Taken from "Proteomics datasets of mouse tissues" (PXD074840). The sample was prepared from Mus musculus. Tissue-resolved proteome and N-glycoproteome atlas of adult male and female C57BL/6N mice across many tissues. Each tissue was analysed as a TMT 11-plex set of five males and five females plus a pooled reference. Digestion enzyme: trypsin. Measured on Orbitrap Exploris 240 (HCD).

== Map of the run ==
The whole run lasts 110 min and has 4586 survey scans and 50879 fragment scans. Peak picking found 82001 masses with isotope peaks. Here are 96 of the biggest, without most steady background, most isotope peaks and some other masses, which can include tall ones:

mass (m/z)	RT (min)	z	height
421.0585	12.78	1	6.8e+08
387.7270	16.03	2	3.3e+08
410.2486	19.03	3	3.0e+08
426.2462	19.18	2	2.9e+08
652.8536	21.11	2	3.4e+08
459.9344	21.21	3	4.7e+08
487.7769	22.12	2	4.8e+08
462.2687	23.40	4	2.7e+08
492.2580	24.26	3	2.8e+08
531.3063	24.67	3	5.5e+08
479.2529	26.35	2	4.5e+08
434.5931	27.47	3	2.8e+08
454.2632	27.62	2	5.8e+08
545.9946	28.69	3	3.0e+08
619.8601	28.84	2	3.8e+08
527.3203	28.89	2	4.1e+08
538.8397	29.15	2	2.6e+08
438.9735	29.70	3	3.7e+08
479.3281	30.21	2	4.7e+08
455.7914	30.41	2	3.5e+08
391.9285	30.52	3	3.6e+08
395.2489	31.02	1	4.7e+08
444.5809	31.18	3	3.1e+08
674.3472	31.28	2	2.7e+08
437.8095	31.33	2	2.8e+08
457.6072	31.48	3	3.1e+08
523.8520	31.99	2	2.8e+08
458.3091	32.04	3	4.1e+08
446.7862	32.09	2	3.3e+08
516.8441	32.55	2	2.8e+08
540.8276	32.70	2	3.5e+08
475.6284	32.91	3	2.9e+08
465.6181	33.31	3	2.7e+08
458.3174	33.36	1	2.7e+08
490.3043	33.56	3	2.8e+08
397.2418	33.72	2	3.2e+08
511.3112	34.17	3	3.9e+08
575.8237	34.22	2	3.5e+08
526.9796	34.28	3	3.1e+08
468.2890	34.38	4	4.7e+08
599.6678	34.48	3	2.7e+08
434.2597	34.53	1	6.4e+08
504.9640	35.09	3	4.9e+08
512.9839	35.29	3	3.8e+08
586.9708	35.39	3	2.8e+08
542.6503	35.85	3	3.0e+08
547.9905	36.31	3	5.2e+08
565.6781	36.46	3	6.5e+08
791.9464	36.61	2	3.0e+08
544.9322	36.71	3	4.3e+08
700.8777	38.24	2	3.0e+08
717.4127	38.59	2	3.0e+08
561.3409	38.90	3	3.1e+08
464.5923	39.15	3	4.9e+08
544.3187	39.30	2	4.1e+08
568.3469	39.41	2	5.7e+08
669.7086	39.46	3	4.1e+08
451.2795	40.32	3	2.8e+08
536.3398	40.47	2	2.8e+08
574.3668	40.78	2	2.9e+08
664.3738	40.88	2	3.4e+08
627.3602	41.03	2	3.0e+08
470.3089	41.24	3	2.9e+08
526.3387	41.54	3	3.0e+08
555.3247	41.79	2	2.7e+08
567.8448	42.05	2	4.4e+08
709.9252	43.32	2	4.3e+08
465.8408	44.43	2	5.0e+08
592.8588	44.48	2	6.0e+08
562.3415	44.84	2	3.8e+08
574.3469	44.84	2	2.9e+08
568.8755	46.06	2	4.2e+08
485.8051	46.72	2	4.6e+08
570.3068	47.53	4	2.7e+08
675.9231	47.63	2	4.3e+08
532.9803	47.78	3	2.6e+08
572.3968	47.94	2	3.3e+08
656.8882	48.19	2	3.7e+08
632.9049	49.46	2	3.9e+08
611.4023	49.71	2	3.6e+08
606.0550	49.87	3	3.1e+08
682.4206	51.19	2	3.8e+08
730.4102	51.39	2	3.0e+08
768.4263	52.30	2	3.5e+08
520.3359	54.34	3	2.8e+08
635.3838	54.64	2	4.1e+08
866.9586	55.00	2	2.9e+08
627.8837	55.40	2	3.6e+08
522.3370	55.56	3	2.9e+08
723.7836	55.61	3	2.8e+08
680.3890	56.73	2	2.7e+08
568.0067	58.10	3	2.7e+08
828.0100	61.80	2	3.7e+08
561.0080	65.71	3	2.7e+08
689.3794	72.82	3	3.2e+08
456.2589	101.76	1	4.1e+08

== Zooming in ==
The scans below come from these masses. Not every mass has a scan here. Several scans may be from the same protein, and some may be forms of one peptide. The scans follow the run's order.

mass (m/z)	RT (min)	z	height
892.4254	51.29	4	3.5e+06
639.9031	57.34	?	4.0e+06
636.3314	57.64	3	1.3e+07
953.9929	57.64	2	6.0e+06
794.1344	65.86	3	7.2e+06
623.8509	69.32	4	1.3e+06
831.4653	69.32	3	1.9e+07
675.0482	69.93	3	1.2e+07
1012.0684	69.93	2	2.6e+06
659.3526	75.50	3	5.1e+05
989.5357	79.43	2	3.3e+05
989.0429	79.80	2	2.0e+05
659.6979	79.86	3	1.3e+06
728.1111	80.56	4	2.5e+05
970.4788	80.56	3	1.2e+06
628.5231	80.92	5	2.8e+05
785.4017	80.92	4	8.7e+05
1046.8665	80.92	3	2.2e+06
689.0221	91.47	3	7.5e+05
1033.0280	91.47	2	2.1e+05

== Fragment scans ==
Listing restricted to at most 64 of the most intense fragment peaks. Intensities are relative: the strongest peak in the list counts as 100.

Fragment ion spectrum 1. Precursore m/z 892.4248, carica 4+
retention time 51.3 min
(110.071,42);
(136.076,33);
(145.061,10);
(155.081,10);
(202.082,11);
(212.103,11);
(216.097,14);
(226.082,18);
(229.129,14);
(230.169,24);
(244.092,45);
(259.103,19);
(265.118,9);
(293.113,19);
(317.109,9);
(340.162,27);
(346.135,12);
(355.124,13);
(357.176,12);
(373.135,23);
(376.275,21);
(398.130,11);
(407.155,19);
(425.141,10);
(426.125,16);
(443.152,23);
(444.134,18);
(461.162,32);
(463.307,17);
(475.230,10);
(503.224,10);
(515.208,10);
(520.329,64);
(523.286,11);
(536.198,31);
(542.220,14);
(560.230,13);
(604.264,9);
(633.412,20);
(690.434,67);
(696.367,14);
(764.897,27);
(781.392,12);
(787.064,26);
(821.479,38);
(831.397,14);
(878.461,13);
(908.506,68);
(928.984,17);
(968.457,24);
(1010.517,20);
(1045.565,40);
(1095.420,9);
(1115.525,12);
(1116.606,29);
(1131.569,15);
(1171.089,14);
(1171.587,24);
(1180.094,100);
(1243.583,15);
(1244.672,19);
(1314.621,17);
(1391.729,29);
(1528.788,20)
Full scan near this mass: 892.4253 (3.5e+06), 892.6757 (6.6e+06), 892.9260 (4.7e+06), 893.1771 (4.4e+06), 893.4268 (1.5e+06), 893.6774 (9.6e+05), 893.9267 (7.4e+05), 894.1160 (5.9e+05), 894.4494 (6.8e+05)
Peptide: SGNSDVYENEIPGGQYTNLHFQAHSMGLGSK(tmt)
Estimated confidence: 99%
Assignments: y20^2+ 1180.094 | y7 908.506 | y5 690.434 | y3 520.329 | EN internal 244.092 | imm(H) 110.071 | y8 1045.565 | y6 821.479 | imm(Y) 136.076 | b5 461.162 | YENE internal 536.198 | y9 1116.606 | y11 1391.729 | y12^2+ 764.897 | PGGQ internal 340.162 | y20^3+ 787.064 | y20-17^2+ 1171.587 | cleaved tag 230.169 | b5-18 443.152 | ENE internal 373.135 | y1 376.275 | y4 633.412 | y16^2+ 1010.517 | y12 1528.788 | b3 259.103 | y10 1244.672 | YE internal 293.113 | YEN internal 407.155 | EN-18 internal 226.082 | b5-17 444.134 | y2 463.307 | y15^2+ 928.984 | y19^2+ 1131.569 | y20-18^2+ 1171.089 | y11^2+ 696.367 | b6-18 542.220 | TN internal 216.097 | ENE-18 internal 355.124 | b6 560.230 | y14^2+ 878.461 | NEI internal 357.176 | b4 346.135 | NS internal 202.082 | PGG internal 212.103 | y8^2+ 523.286 | b2 145.061 | PG internal 155.081 | PGGQY internal 503.224 | NSD internal 317.109 | b10 1095.420 | YT internal 265.118

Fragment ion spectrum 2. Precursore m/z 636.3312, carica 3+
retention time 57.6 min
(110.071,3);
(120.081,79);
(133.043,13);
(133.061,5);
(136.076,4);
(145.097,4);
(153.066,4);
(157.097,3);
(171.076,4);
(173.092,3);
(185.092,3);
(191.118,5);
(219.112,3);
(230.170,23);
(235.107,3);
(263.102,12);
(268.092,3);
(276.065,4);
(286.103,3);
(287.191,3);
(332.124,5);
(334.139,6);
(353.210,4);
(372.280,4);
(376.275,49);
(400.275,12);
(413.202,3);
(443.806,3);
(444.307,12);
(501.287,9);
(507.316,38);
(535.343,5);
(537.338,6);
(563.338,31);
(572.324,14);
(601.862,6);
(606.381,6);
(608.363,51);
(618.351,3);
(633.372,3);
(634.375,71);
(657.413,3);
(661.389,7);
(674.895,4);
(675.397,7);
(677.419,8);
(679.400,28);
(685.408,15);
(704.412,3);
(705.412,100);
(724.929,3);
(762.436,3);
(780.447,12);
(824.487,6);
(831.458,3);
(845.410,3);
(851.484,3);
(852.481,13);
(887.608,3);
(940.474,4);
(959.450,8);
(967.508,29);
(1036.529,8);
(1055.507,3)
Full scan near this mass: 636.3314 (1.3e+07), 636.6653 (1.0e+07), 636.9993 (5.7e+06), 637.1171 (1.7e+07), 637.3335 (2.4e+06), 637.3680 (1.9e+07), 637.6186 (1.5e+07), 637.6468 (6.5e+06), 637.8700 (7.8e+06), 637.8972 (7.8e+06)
Peptide: (tmt)-GLYAAFDC(cam)TATMK(tmt)
Estimated confidence: 99%
Assignments: b5 705.412 | imm(F) 120.081 | b4 634.375 | y3 608.363 | y1 376.275 | y2 507.316 | b3 563.338 | b7 967.508 | y4 679.400 | cleaved tag 230.170 | b6 852.481 | imm(C(cam)) 133.043 | FD internal 263.102 | b2 400.275 | y5 780.447 | a5 677.419 | y4-18 661.389 | AFD internal 334.139 | a4 606.381 | a6 824.487 | AF-28 internal 191.118 | a3 535.343 | TA-28 internal 145.097 | imm(Y) 136.076 | y6 940.474 | DC(cam) internal 276.065 | a2 372.280 | TA internal 173.092 | AF internal 219.112 | b1 287.191 | YA internal 235.107 | y7 1055.507 | y5-18 762.436
Probably co-isolated: (tmt)-VGDAIPSVEVFEGEPGK(tmt)K(tmt) [z=4] - b3 501.287 | b4 572.324 | b5 685.408 | y4 887.608

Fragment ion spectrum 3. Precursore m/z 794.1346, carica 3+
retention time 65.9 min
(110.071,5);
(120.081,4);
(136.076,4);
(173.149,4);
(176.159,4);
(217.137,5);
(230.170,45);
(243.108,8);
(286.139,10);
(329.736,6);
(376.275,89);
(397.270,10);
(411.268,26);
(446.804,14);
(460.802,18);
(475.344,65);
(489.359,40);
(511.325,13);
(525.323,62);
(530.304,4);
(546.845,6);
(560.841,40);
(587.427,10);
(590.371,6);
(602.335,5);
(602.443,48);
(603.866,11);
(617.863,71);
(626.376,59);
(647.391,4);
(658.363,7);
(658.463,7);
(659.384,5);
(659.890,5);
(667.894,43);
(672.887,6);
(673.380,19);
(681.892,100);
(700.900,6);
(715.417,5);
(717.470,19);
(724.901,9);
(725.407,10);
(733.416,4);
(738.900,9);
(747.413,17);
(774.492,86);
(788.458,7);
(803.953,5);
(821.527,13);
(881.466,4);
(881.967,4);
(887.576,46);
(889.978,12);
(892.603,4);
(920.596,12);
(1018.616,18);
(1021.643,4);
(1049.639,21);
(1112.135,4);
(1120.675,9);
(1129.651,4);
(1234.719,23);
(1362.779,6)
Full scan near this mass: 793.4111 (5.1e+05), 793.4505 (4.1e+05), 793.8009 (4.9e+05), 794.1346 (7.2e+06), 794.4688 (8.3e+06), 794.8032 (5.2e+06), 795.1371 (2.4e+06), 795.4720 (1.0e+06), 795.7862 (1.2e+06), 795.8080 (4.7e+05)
Peptide: (tmt)-K(tmt)AYVEANQMLGDLIK(tmt)
Estimated confidence: 99%
Assignments: b8^2+ 681.892 | y1 376.275 | y5 774.492 | b7^2+ 617.863 | b5^2+ 525.323 | y3 602.443 | y6 887.576 | cleaved tag 230.170 | b6^2+ 560.841 | y2 489.359 | b3^2+ 411.268 | b7 1234.719 | b5 1049.639 | y4 717.470 | b8-17^2+ 673.380 | y7 1018.616 | b4^2+ 460.802 | b9^2+ 747.413 | b3 821.527 | b4 920.596 | b12^2+ 889.978 | b1 587.427 | LGD internal 286.139 | b6 1120.675 | b9-17^2+ 738.900 | NQ internal 243.108 | b2 658.463 | p-17^3+ 788.458 | b8 1362.779 | b2^2+ 329.736 | b8-18^2+ 672.887 | b10^2+ 803.953 | a4 892.603 | b12-17^2+ isotope 881.967 | y8-17 1129.651 | imm(Y) 136.076 | b12-17^2+ 881.466 | a5 1021.643

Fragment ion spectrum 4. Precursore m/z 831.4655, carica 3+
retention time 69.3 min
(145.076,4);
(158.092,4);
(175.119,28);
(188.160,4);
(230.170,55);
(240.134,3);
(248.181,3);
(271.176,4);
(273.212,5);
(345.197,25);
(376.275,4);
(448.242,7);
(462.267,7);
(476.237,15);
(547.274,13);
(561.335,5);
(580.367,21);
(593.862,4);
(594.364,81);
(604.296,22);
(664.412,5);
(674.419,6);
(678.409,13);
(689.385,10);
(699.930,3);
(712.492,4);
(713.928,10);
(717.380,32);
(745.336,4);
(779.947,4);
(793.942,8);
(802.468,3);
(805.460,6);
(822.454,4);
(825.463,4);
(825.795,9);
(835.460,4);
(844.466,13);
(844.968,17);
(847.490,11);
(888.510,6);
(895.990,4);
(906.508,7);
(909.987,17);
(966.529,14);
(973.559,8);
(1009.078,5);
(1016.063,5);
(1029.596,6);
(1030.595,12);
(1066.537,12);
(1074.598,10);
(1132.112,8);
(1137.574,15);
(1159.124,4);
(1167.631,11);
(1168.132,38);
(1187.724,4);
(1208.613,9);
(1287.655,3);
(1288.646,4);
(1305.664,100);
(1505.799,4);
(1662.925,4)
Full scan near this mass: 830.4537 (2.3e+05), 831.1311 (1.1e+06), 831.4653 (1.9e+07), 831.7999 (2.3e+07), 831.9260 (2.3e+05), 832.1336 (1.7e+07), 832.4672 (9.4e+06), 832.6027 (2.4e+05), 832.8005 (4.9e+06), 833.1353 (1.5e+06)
Peptide: (tmt)-DMAGLLK(tmt)PAAC(cam)TMLVSSLR
Estimated confidence: 99%
Assignments: y12 1305.664 | b7^2+ 594.364 | cleaved tag 230.170 | b5 717.380 | y1 175.119 | b1 345.197 | b4 604.296 | b13^2+ 909.987 | b12^2+ isotope 844.968 | b2 476.237 | y10 1137.574 | b14^2+ 966.529 | b3 547.274 | b9^2+ 678.409 | b12^2+ 844.466 | y9 1066.537 | a5 689.385 | y18^2+ 1074.598 | b10^2+ 713.928 | p-17^3+ 825.795 | y11 1208.613 | y16^2+ 973.559 | b11^2+ 793.942 | y4 462.267 | y8 906.508 | a2 448.242 | y7 805.460 | y14^2+ 888.510 | y6 674.419 | b15^2+ 1016.063 | y5 561.335 | y17^2+ 1009.078 | y2-17 271.176 | b7 1187.724 | p-18^3+ 825.463 | y13 1662.925 | y1-17 158.092 | y12-17 1288.646 | b12-18^2+ 835.460 | PAA internal 240.134 | y12-18 1287.655

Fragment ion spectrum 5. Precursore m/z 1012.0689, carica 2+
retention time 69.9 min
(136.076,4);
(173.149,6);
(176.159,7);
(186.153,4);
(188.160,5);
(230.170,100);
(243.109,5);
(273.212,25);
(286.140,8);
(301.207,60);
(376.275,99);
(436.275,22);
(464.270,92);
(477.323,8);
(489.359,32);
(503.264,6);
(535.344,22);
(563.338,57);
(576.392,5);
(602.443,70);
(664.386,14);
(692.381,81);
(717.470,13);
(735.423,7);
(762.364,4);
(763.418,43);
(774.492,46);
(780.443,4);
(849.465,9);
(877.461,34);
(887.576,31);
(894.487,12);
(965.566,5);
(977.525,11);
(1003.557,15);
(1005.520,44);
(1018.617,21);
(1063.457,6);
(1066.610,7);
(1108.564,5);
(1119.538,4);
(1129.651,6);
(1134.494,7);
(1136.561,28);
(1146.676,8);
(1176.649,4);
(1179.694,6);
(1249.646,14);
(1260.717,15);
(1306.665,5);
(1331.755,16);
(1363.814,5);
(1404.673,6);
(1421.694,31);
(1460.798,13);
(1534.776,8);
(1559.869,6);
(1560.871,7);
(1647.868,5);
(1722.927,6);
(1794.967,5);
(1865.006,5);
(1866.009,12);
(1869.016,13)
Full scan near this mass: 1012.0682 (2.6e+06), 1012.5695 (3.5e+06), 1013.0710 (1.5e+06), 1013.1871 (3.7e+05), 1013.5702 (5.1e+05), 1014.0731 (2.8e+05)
Against scan 3, the neutral mass is about 357.26 Da lighter. Recurring here: that scan's y1, y2, y3, y4, y5, y6 and y7. Moved by the same mass: scan 3's b2 to 301.207 (b1 here), b3 to 464.270 (b2 here), b4 to 563.338 (b3 here), b5 to 692.381 (b4 here), b6 to 763.418 (b5 here).
Peptide: (tmt)-AYVEANQMLGDLIK(tmt)
Estimated confidence: 99%
Assignments: cleaved tag 230.170 | y1 376.275 | b2 464.270 | b4 692.381 | y3 602.443 | b1 301.207 | b3 563.338 | y5 774.492 | b7 1005.520 | b5 763.418 | b6 877.461 | y2 489.359 | b11 1421.694 | y6 887.576 | b8 1136.561 | a1 273.212 | a2 436.275 | a3 535.344 | y7 1018.617 | y10 1331.755 | y9 1260.717 | p-17^2+ 1003.557 | a4 664.386 | b9 1249.646 | y11 1460.798 | y4 717.470 | a7 977.525 | a6 849.465 | LGD internal 286.140 | y8 1146.676 | b12 1534.776 | y12 isotope 1560.871 | a5 735.423 | y13 1722.927 | b11-17 1404.673 | y8-17 1129.651 | y12 1559.869 | b10 1306.665 | b13 1647.868 | a8 1108.564 | NQ internal 243.109 | y12^2+ 780.443 | b8-17 1119.538 | imm(Y) 136.076

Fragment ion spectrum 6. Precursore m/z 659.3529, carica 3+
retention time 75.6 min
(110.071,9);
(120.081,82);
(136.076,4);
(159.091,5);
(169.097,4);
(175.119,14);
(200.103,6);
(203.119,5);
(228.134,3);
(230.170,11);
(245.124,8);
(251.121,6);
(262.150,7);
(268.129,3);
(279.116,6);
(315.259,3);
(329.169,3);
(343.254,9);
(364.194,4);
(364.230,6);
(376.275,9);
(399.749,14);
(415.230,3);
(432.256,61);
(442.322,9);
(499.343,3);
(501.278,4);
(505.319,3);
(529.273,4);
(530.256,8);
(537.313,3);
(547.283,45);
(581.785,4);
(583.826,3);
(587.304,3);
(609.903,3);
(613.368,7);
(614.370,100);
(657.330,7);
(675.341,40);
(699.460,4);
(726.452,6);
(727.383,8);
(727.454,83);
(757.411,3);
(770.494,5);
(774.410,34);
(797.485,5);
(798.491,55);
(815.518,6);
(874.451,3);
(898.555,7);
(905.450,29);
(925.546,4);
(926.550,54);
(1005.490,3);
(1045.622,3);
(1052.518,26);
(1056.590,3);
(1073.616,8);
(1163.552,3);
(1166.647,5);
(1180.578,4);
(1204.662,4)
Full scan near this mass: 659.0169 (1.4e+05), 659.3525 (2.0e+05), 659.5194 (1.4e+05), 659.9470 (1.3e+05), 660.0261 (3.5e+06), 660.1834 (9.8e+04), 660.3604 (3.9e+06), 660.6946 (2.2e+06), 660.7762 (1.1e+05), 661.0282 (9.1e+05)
Peptide: (tmt)-IVGDLAQFM(ox)VQ(-nh3)NGLSR
Estimated confidence: 40%
Runners-up: (tmt)-IVGDLAQFM(ox)VQN(-nh3)GLSR (confidence 30%)
Assignments for the first candidate: b4 614.370 | b5 727.454 | imm(F) 120.081 | y4 432.256 | b6 798.491 | b7 926.550 | y1 175.119 | cleaved tag 230.170 | b1 343.254 | b2 442.322 | b8 1073.616 | y2-17 245.124 | a7 898.555 | y6 657.330 | y2 262.150 | AQ internal 200.103 | a6 770.494 | y5-17 529.273 | a5 699.460 | b3 499.343 | a1 315.259 | y6^2+ 329.169 | y4-17 415.230 | b8-17 1056.590 | a8 1045.622

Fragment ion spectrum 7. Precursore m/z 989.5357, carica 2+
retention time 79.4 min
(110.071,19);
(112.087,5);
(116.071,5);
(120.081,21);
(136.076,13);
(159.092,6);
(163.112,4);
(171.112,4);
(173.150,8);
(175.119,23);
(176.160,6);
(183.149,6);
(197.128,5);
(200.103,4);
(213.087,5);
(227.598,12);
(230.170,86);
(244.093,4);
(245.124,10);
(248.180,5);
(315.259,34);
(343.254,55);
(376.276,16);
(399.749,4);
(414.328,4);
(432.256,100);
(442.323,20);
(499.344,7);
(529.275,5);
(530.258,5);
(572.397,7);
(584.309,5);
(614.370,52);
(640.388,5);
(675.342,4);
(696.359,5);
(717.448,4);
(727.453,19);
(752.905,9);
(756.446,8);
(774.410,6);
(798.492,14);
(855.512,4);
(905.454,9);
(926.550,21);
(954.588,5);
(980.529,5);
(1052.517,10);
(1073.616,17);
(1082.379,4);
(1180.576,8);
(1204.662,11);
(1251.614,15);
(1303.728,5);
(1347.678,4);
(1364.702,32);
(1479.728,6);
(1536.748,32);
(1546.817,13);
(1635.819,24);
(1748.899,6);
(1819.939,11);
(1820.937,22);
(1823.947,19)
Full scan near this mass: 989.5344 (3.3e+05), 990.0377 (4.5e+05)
Peptide: (tmt)-IVGDLAQFMVQN(deam)GLSR
Estimated confidence: 99%
Assignments: y4 432.256 | cleaved tag 230.170 | b1 343.254 | b4 614.370 | a1 315.259 | y14 1536.748 | y12 1364.702 | y15 1635.819 | y1 175.119 | b7 926.550 | imm(F) 120.081 | b2 442.323 | b5 727.453 | b8 1073.616 | y11 1251.614 | b6 798.492 | b12 1546.817 | b9 1204.662 | y9 1052.517 | y2-17 245.124 | y8 905.454 | y10 1180.576 | b3 499.344 | y7 774.410 | y13 1479.728 | y5-17 530.258 | b10 1303.728 | y5-18 529.275 | imm(R-17) 112.087 | p-18^2+ 980.529 | AQ internal 200.103 | GL internal 171.112 | QN(deam) internal 244.093 | y12-17 1347.678 | a2 414.328 | y6 675.342

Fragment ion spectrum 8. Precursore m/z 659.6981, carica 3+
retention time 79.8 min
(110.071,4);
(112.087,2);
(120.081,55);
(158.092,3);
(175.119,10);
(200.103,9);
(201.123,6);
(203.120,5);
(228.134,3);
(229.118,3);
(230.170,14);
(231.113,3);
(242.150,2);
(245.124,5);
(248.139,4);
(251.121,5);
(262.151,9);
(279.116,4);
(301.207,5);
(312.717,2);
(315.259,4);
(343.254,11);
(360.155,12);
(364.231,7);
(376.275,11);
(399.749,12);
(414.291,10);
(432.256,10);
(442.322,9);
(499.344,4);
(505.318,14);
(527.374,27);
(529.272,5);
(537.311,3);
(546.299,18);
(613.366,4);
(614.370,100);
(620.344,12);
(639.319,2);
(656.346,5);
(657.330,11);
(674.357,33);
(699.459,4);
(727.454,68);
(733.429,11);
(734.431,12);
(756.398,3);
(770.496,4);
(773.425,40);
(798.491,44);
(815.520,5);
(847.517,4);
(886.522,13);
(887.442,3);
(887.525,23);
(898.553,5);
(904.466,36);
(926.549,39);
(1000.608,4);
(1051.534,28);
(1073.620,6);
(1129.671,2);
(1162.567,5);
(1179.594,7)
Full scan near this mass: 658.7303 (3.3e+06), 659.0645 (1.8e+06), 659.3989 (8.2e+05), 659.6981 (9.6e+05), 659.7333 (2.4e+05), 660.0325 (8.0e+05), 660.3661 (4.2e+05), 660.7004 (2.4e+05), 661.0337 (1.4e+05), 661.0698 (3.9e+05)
Compared with scan 7, the neutral mass is about 0.98 Da lighter. The peaks in common include that scan's b3, b4, b5, b6, b7, b8, y1 and y4. Moved by the same mass: scan 7's y6 to 674.357, y7 to 773.425, y8 to 904.466, y9 to 1051.534, y10 to 1179.594.
Peptide: (tmt)-IVGDLAQFMVQNGLSR
Estimated confidence: 99%
Assignments: b4 614.370 | b5 727.454 | imm(F) 120.081 | b6 798.491 | y7 773.425 | b7 926.549 | y8 904.466 | y6 674.357 | y9 1051.534 | y5 546.299 | cleaved tag 230.170 | b1 343.254 | y6-17 657.330 | y1 175.119 | y4 432.256 | AQ internal 200.103 | y2 262.151 | b2 442.322 | y10 1179.594 | LS internal 201.123 | b8 1073.620 | a7 898.553 | FM-28 internal 251.121 | y6-18 656.346 | y2-17 245.124 | y10-17 1162.567 | y5-17 529.272 | FM internal 279.116 | a6 770.496 | b3 499.344 | a1 315.259 | a5 699.459 | y1-17 158.092 | VQ internal 228.134 | y8-17 887.442 | y7-17 756.398 | DL internal 229.118 | imm(R-17) 112.087

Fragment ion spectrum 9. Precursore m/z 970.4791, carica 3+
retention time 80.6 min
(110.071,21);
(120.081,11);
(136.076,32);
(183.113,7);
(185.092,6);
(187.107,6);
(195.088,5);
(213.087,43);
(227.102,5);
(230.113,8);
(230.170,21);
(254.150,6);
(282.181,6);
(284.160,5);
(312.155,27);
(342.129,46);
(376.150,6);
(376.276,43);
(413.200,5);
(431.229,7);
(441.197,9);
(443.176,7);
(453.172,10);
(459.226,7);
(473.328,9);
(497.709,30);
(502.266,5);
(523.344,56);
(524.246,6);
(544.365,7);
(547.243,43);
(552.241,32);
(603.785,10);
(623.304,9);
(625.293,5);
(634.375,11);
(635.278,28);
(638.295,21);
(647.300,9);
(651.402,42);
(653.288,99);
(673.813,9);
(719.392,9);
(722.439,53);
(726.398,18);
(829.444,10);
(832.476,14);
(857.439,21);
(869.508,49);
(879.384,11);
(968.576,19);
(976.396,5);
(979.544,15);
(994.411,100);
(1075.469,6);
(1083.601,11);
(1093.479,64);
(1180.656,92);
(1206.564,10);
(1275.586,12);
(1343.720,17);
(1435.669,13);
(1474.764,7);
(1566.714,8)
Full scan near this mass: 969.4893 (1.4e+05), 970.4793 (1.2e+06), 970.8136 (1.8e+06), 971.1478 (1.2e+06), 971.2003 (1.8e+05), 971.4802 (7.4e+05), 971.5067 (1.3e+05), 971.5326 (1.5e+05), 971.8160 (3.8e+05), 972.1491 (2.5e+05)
Peptide: HGEEVTPEDVLSAAMYPDVFAQFK(tmt)
Estimated confidence: 99%
Assignments: b9 994.411 | b6 653.288 | y8 1180.656 | b10 1093.479 | y2 523.344 | y4 722.439 | y5 869.508 | PED internal 342.129 | PD internal 213.087 | y1 376.276 | b10^2+ 547.243 | y3 651.402 | imm(Y) 136.076 | b5 552.241 | b9^2+ 497.709 | b6-18 635.278 | PDV internal 312.155 | cleaved tag 230.170 | imm(H) 110.071 | b12-18^2+ 638.295 | y6 968.576 | y9 1343.720 | b14 1435.669 | b12-18 1275.586 | b8 879.384 | imm(F) 120.081 | y7 1083.601 | y3-17 634.375 | b4 453.172 | b11 1206.564 | b11^2+ 603.785 | PEDV internal 441.197 | b13-18^2+ 673.813 | b12^2+ 647.300 | SAA internal 230.113 | b15 1566.714 | y10 1474.764 | PDVF internal 459.226 | TPED internal 443.176 | PD-28 internal 185.092 | a5 524.246 | b10-18 1075.469 | YPD internal 376.150 | b2 195.088 | a6 625.293 | PE internal 227.102 | b9-18 976.396

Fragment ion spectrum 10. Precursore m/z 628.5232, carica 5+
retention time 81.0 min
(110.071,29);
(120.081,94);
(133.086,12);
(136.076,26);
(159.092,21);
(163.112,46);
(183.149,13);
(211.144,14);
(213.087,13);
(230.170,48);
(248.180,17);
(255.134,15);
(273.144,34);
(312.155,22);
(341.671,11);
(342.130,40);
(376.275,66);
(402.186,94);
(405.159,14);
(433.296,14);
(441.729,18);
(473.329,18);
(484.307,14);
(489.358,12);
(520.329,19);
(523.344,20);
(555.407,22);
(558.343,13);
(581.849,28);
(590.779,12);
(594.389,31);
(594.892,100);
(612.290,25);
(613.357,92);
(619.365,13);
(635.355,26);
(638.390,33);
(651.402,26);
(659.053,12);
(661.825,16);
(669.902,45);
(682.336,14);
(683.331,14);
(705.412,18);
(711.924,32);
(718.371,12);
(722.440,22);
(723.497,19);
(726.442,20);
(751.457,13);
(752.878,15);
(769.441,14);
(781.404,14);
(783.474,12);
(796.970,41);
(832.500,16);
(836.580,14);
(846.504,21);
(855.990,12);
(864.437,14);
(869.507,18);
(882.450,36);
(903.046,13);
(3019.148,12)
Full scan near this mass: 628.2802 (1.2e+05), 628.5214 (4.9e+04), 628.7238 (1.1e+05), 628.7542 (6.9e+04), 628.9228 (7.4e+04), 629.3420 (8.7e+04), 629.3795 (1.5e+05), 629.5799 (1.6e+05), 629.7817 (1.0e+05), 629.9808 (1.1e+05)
Against scan 9, the neutral mass is about 229.16 Da heavier. The peaks in common include scan 9's y1, y2, y3, y4 and y5. Moved by the same mass, divided by the ion's charge: scan 9's b4 to 682.336, b5 to 781.404, b6 to 882.450, b9^2+ to 612.290, b10^2+ to 661.825.
Peptide: (tmt)-HGEEVTPEDVLSAAMYPDVFAQFK(tmt)
Estimated confidence: 90%
Assignments: imm(F) 120.081 | y1 376.275 | cleaved tag 230.170 | PED internal 342.130 | b6 882.450 | imm(H) 110.071 | y3 651.402 | imm(Y) 136.076 | b9^2+ 612.290 | PDV internal 312.155 | y4 722.440 | y2 523.344 | y4-17 705.412 | b6^2+ 441.729 | y5 869.507 | b10^2+ 661.825 | b12-18^2+ 752.878 | b5 781.404 | b4 682.336 | b6-18 864.437 | b11^2+ 718.371 | b4^2+ 341.671

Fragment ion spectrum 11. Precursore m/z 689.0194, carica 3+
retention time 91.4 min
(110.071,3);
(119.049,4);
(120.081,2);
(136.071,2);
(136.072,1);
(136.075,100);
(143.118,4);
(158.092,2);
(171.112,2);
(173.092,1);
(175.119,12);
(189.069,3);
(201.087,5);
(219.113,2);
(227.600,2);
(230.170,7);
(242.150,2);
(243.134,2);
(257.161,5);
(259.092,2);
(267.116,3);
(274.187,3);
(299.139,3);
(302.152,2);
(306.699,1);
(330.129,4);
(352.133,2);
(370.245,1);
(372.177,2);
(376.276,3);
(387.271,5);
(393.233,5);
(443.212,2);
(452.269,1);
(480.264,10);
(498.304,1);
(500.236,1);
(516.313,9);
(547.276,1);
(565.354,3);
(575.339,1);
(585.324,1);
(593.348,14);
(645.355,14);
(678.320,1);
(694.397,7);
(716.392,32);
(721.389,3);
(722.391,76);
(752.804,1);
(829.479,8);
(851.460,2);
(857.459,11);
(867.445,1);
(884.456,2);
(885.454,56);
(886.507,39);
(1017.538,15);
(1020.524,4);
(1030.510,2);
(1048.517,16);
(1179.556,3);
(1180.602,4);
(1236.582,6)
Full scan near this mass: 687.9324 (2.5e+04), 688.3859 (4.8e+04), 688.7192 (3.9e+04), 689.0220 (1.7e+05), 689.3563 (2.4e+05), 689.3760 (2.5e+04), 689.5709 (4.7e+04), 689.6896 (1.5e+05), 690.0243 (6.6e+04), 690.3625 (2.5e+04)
Peptide: (tmt)-YSLEYYMGLAEELVR
Estimated confidence: 99%
Assignments: imm(Y) 136.075 | b4 722.391 | b5 885.454 | y6 716.392 | b6 1048.517 | y9 1017.538 | b3 593.348 | y5 645.355 | y1 175.119 | a5 857.459 | b2 480.264 | y4 516.313 | y7 829.479 | a4 694.397 | cleaved tag 230.170 | b8 1236.582 | b1 393.233 | y3 387.271 | AE internal 201.087 | y2-17 257.161 | a6 1020.524 | GL-28 internal 143.118 | y10 1180.602 | AEE internal 330.129 | a3 565.354 | b7 1179.556 | y2 274.187 | MG internal 189.069 | YMG internal 352.133 | EEL internal 372.177 | MGL internal 302.152 | LAEE internal 443.212 | GL internal 171.112 | GLA internal 242.150 | y1-17 158.092 | EE internal 259.092 | b6-18 1030.510 | LE internal 243.134 | a2 452.269 | y4-18 498.304 | AE-28 internal 173.092 | b3-18 575.339 | y3-17 370.245 | b5-18 867.445

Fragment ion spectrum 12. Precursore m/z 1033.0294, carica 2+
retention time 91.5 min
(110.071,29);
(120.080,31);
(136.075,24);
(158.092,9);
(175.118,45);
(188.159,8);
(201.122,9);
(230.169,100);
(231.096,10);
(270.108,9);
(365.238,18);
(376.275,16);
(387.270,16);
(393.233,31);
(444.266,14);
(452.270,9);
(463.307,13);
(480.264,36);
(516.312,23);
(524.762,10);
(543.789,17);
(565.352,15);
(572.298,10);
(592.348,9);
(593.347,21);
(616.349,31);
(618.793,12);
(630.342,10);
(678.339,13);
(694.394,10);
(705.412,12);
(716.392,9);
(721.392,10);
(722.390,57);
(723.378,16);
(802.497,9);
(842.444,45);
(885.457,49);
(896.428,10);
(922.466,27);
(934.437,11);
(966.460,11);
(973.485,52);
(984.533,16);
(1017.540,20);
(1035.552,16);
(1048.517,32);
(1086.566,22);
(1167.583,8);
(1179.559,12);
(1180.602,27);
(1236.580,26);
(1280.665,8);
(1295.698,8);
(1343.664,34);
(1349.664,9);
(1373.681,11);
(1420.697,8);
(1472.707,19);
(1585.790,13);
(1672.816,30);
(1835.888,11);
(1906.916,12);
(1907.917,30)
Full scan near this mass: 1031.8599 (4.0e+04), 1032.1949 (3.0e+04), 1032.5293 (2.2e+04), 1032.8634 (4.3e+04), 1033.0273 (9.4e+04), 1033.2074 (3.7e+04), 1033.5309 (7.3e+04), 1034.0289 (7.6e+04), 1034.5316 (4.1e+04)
The same neutral mass as scan 11, at another charge and at about the same time. Recurring here: scan 11's b7, b8, y1, y3, y4, y6, y9 and y10.
Peptide: (tmt)-YSLEYYMGLAEELVR
Estimated confidence: 99%
Assignments: cleaved tag 230.169 | b4 722.390 | b5 885.457 | y1 175.118 | b2 480.264 | y11 1343.664 | b6 1048.517 | b1 393.233 | y14 1672.816 | y10 1180.602 | b8 1236.580 | imm(Y) 136.075 | y4 516.312 | b3 593.347 | y9 1017.540 | y12 1472.707 | a1 365.238 | y3 387.270 | a3 565.352 | y13 1585.790 | b7 1179.559 | a4 694.394 | a2 452.270 | y1-17 158.092 | SL internal 201.122 | b9 1349.664 | y6 716.392 | b10 1420.697

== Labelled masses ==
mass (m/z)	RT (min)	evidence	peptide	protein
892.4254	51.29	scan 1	SGNSDVYENEIPGGQYTNLHFQAHSMGLGSK(tmt)	Pc
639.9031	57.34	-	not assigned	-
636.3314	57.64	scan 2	(tmt)-GLYAAFDC(cam)TATMK(tmt)	Pc
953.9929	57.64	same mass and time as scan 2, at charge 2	(tmt)-GLYAAFDC(cam)TATMK(tmt)	Pc
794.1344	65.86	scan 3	(tmt)-K(tmt)AYVEANQMLGDLIK(tmt)	Pc
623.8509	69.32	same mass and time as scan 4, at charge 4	(tmt)-DMAGLLK(tmt)PAAC(cam)TMLVSSLR	Pc
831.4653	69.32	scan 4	(tmt)-DMAGLLK(tmt)PAAC(cam)TMLVSSLR	Pc
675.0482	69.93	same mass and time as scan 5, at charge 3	(tmt)-AYVEANQMLGDLIK(tmt)	Pc
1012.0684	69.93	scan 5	(tmt)-AYVEANQMLGDLIK(tmt)	Pc
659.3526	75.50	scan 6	(tmt)-IVGDLAQFM(ox)VQ(-nh3)NGLSR (only a guess)	Pc, if the peptide is right
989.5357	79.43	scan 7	(tmt)-IVGDLAQFMVQN(deam)GLSR	Pc
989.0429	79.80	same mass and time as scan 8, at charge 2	(tmt)-IVGDLAQFMVQNGLSR	Pc
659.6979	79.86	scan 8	(tmt)-IVGDLAQFMVQNGLSR	Pc
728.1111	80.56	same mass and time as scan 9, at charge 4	HGEEVTPEDVLSAAMYPDVFAQFK(tmt)	Pc
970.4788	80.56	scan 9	HGEEVTPEDVLSAAMYPDVFAQFK(tmt)	Pc
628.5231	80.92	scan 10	(tmt)-HGEEVTPEDVLSAAMYPDVFAQFK(tmt)	Pc
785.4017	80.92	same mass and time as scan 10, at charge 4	(tmt)-HGEEVTPEDVLSAAMYPDVFAQFK(tmt)	Pc
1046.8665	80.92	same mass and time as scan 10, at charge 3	(tmt)-HGEEVTPEDVLSAAMYPDVFAQFK(tmt)	Pc
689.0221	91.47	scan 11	(tmt)-YSLEYYMGLAEELVR	Pc
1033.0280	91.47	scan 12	(tmt)-YSLEYYMGLAEELVR	Pc

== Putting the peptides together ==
- Scans 1, 2, 3, 4, 5, 7, 8, 9, 10, 11 and 12: 8 peptides of Pyruvate carboxylase, mitochondrial (Pc, Q05920). These scans cover residues 718-732, 742-760, 843-886, 892-906, 913-928 and 998-1021 of its 1178 residues. Scan 6 may belong here too.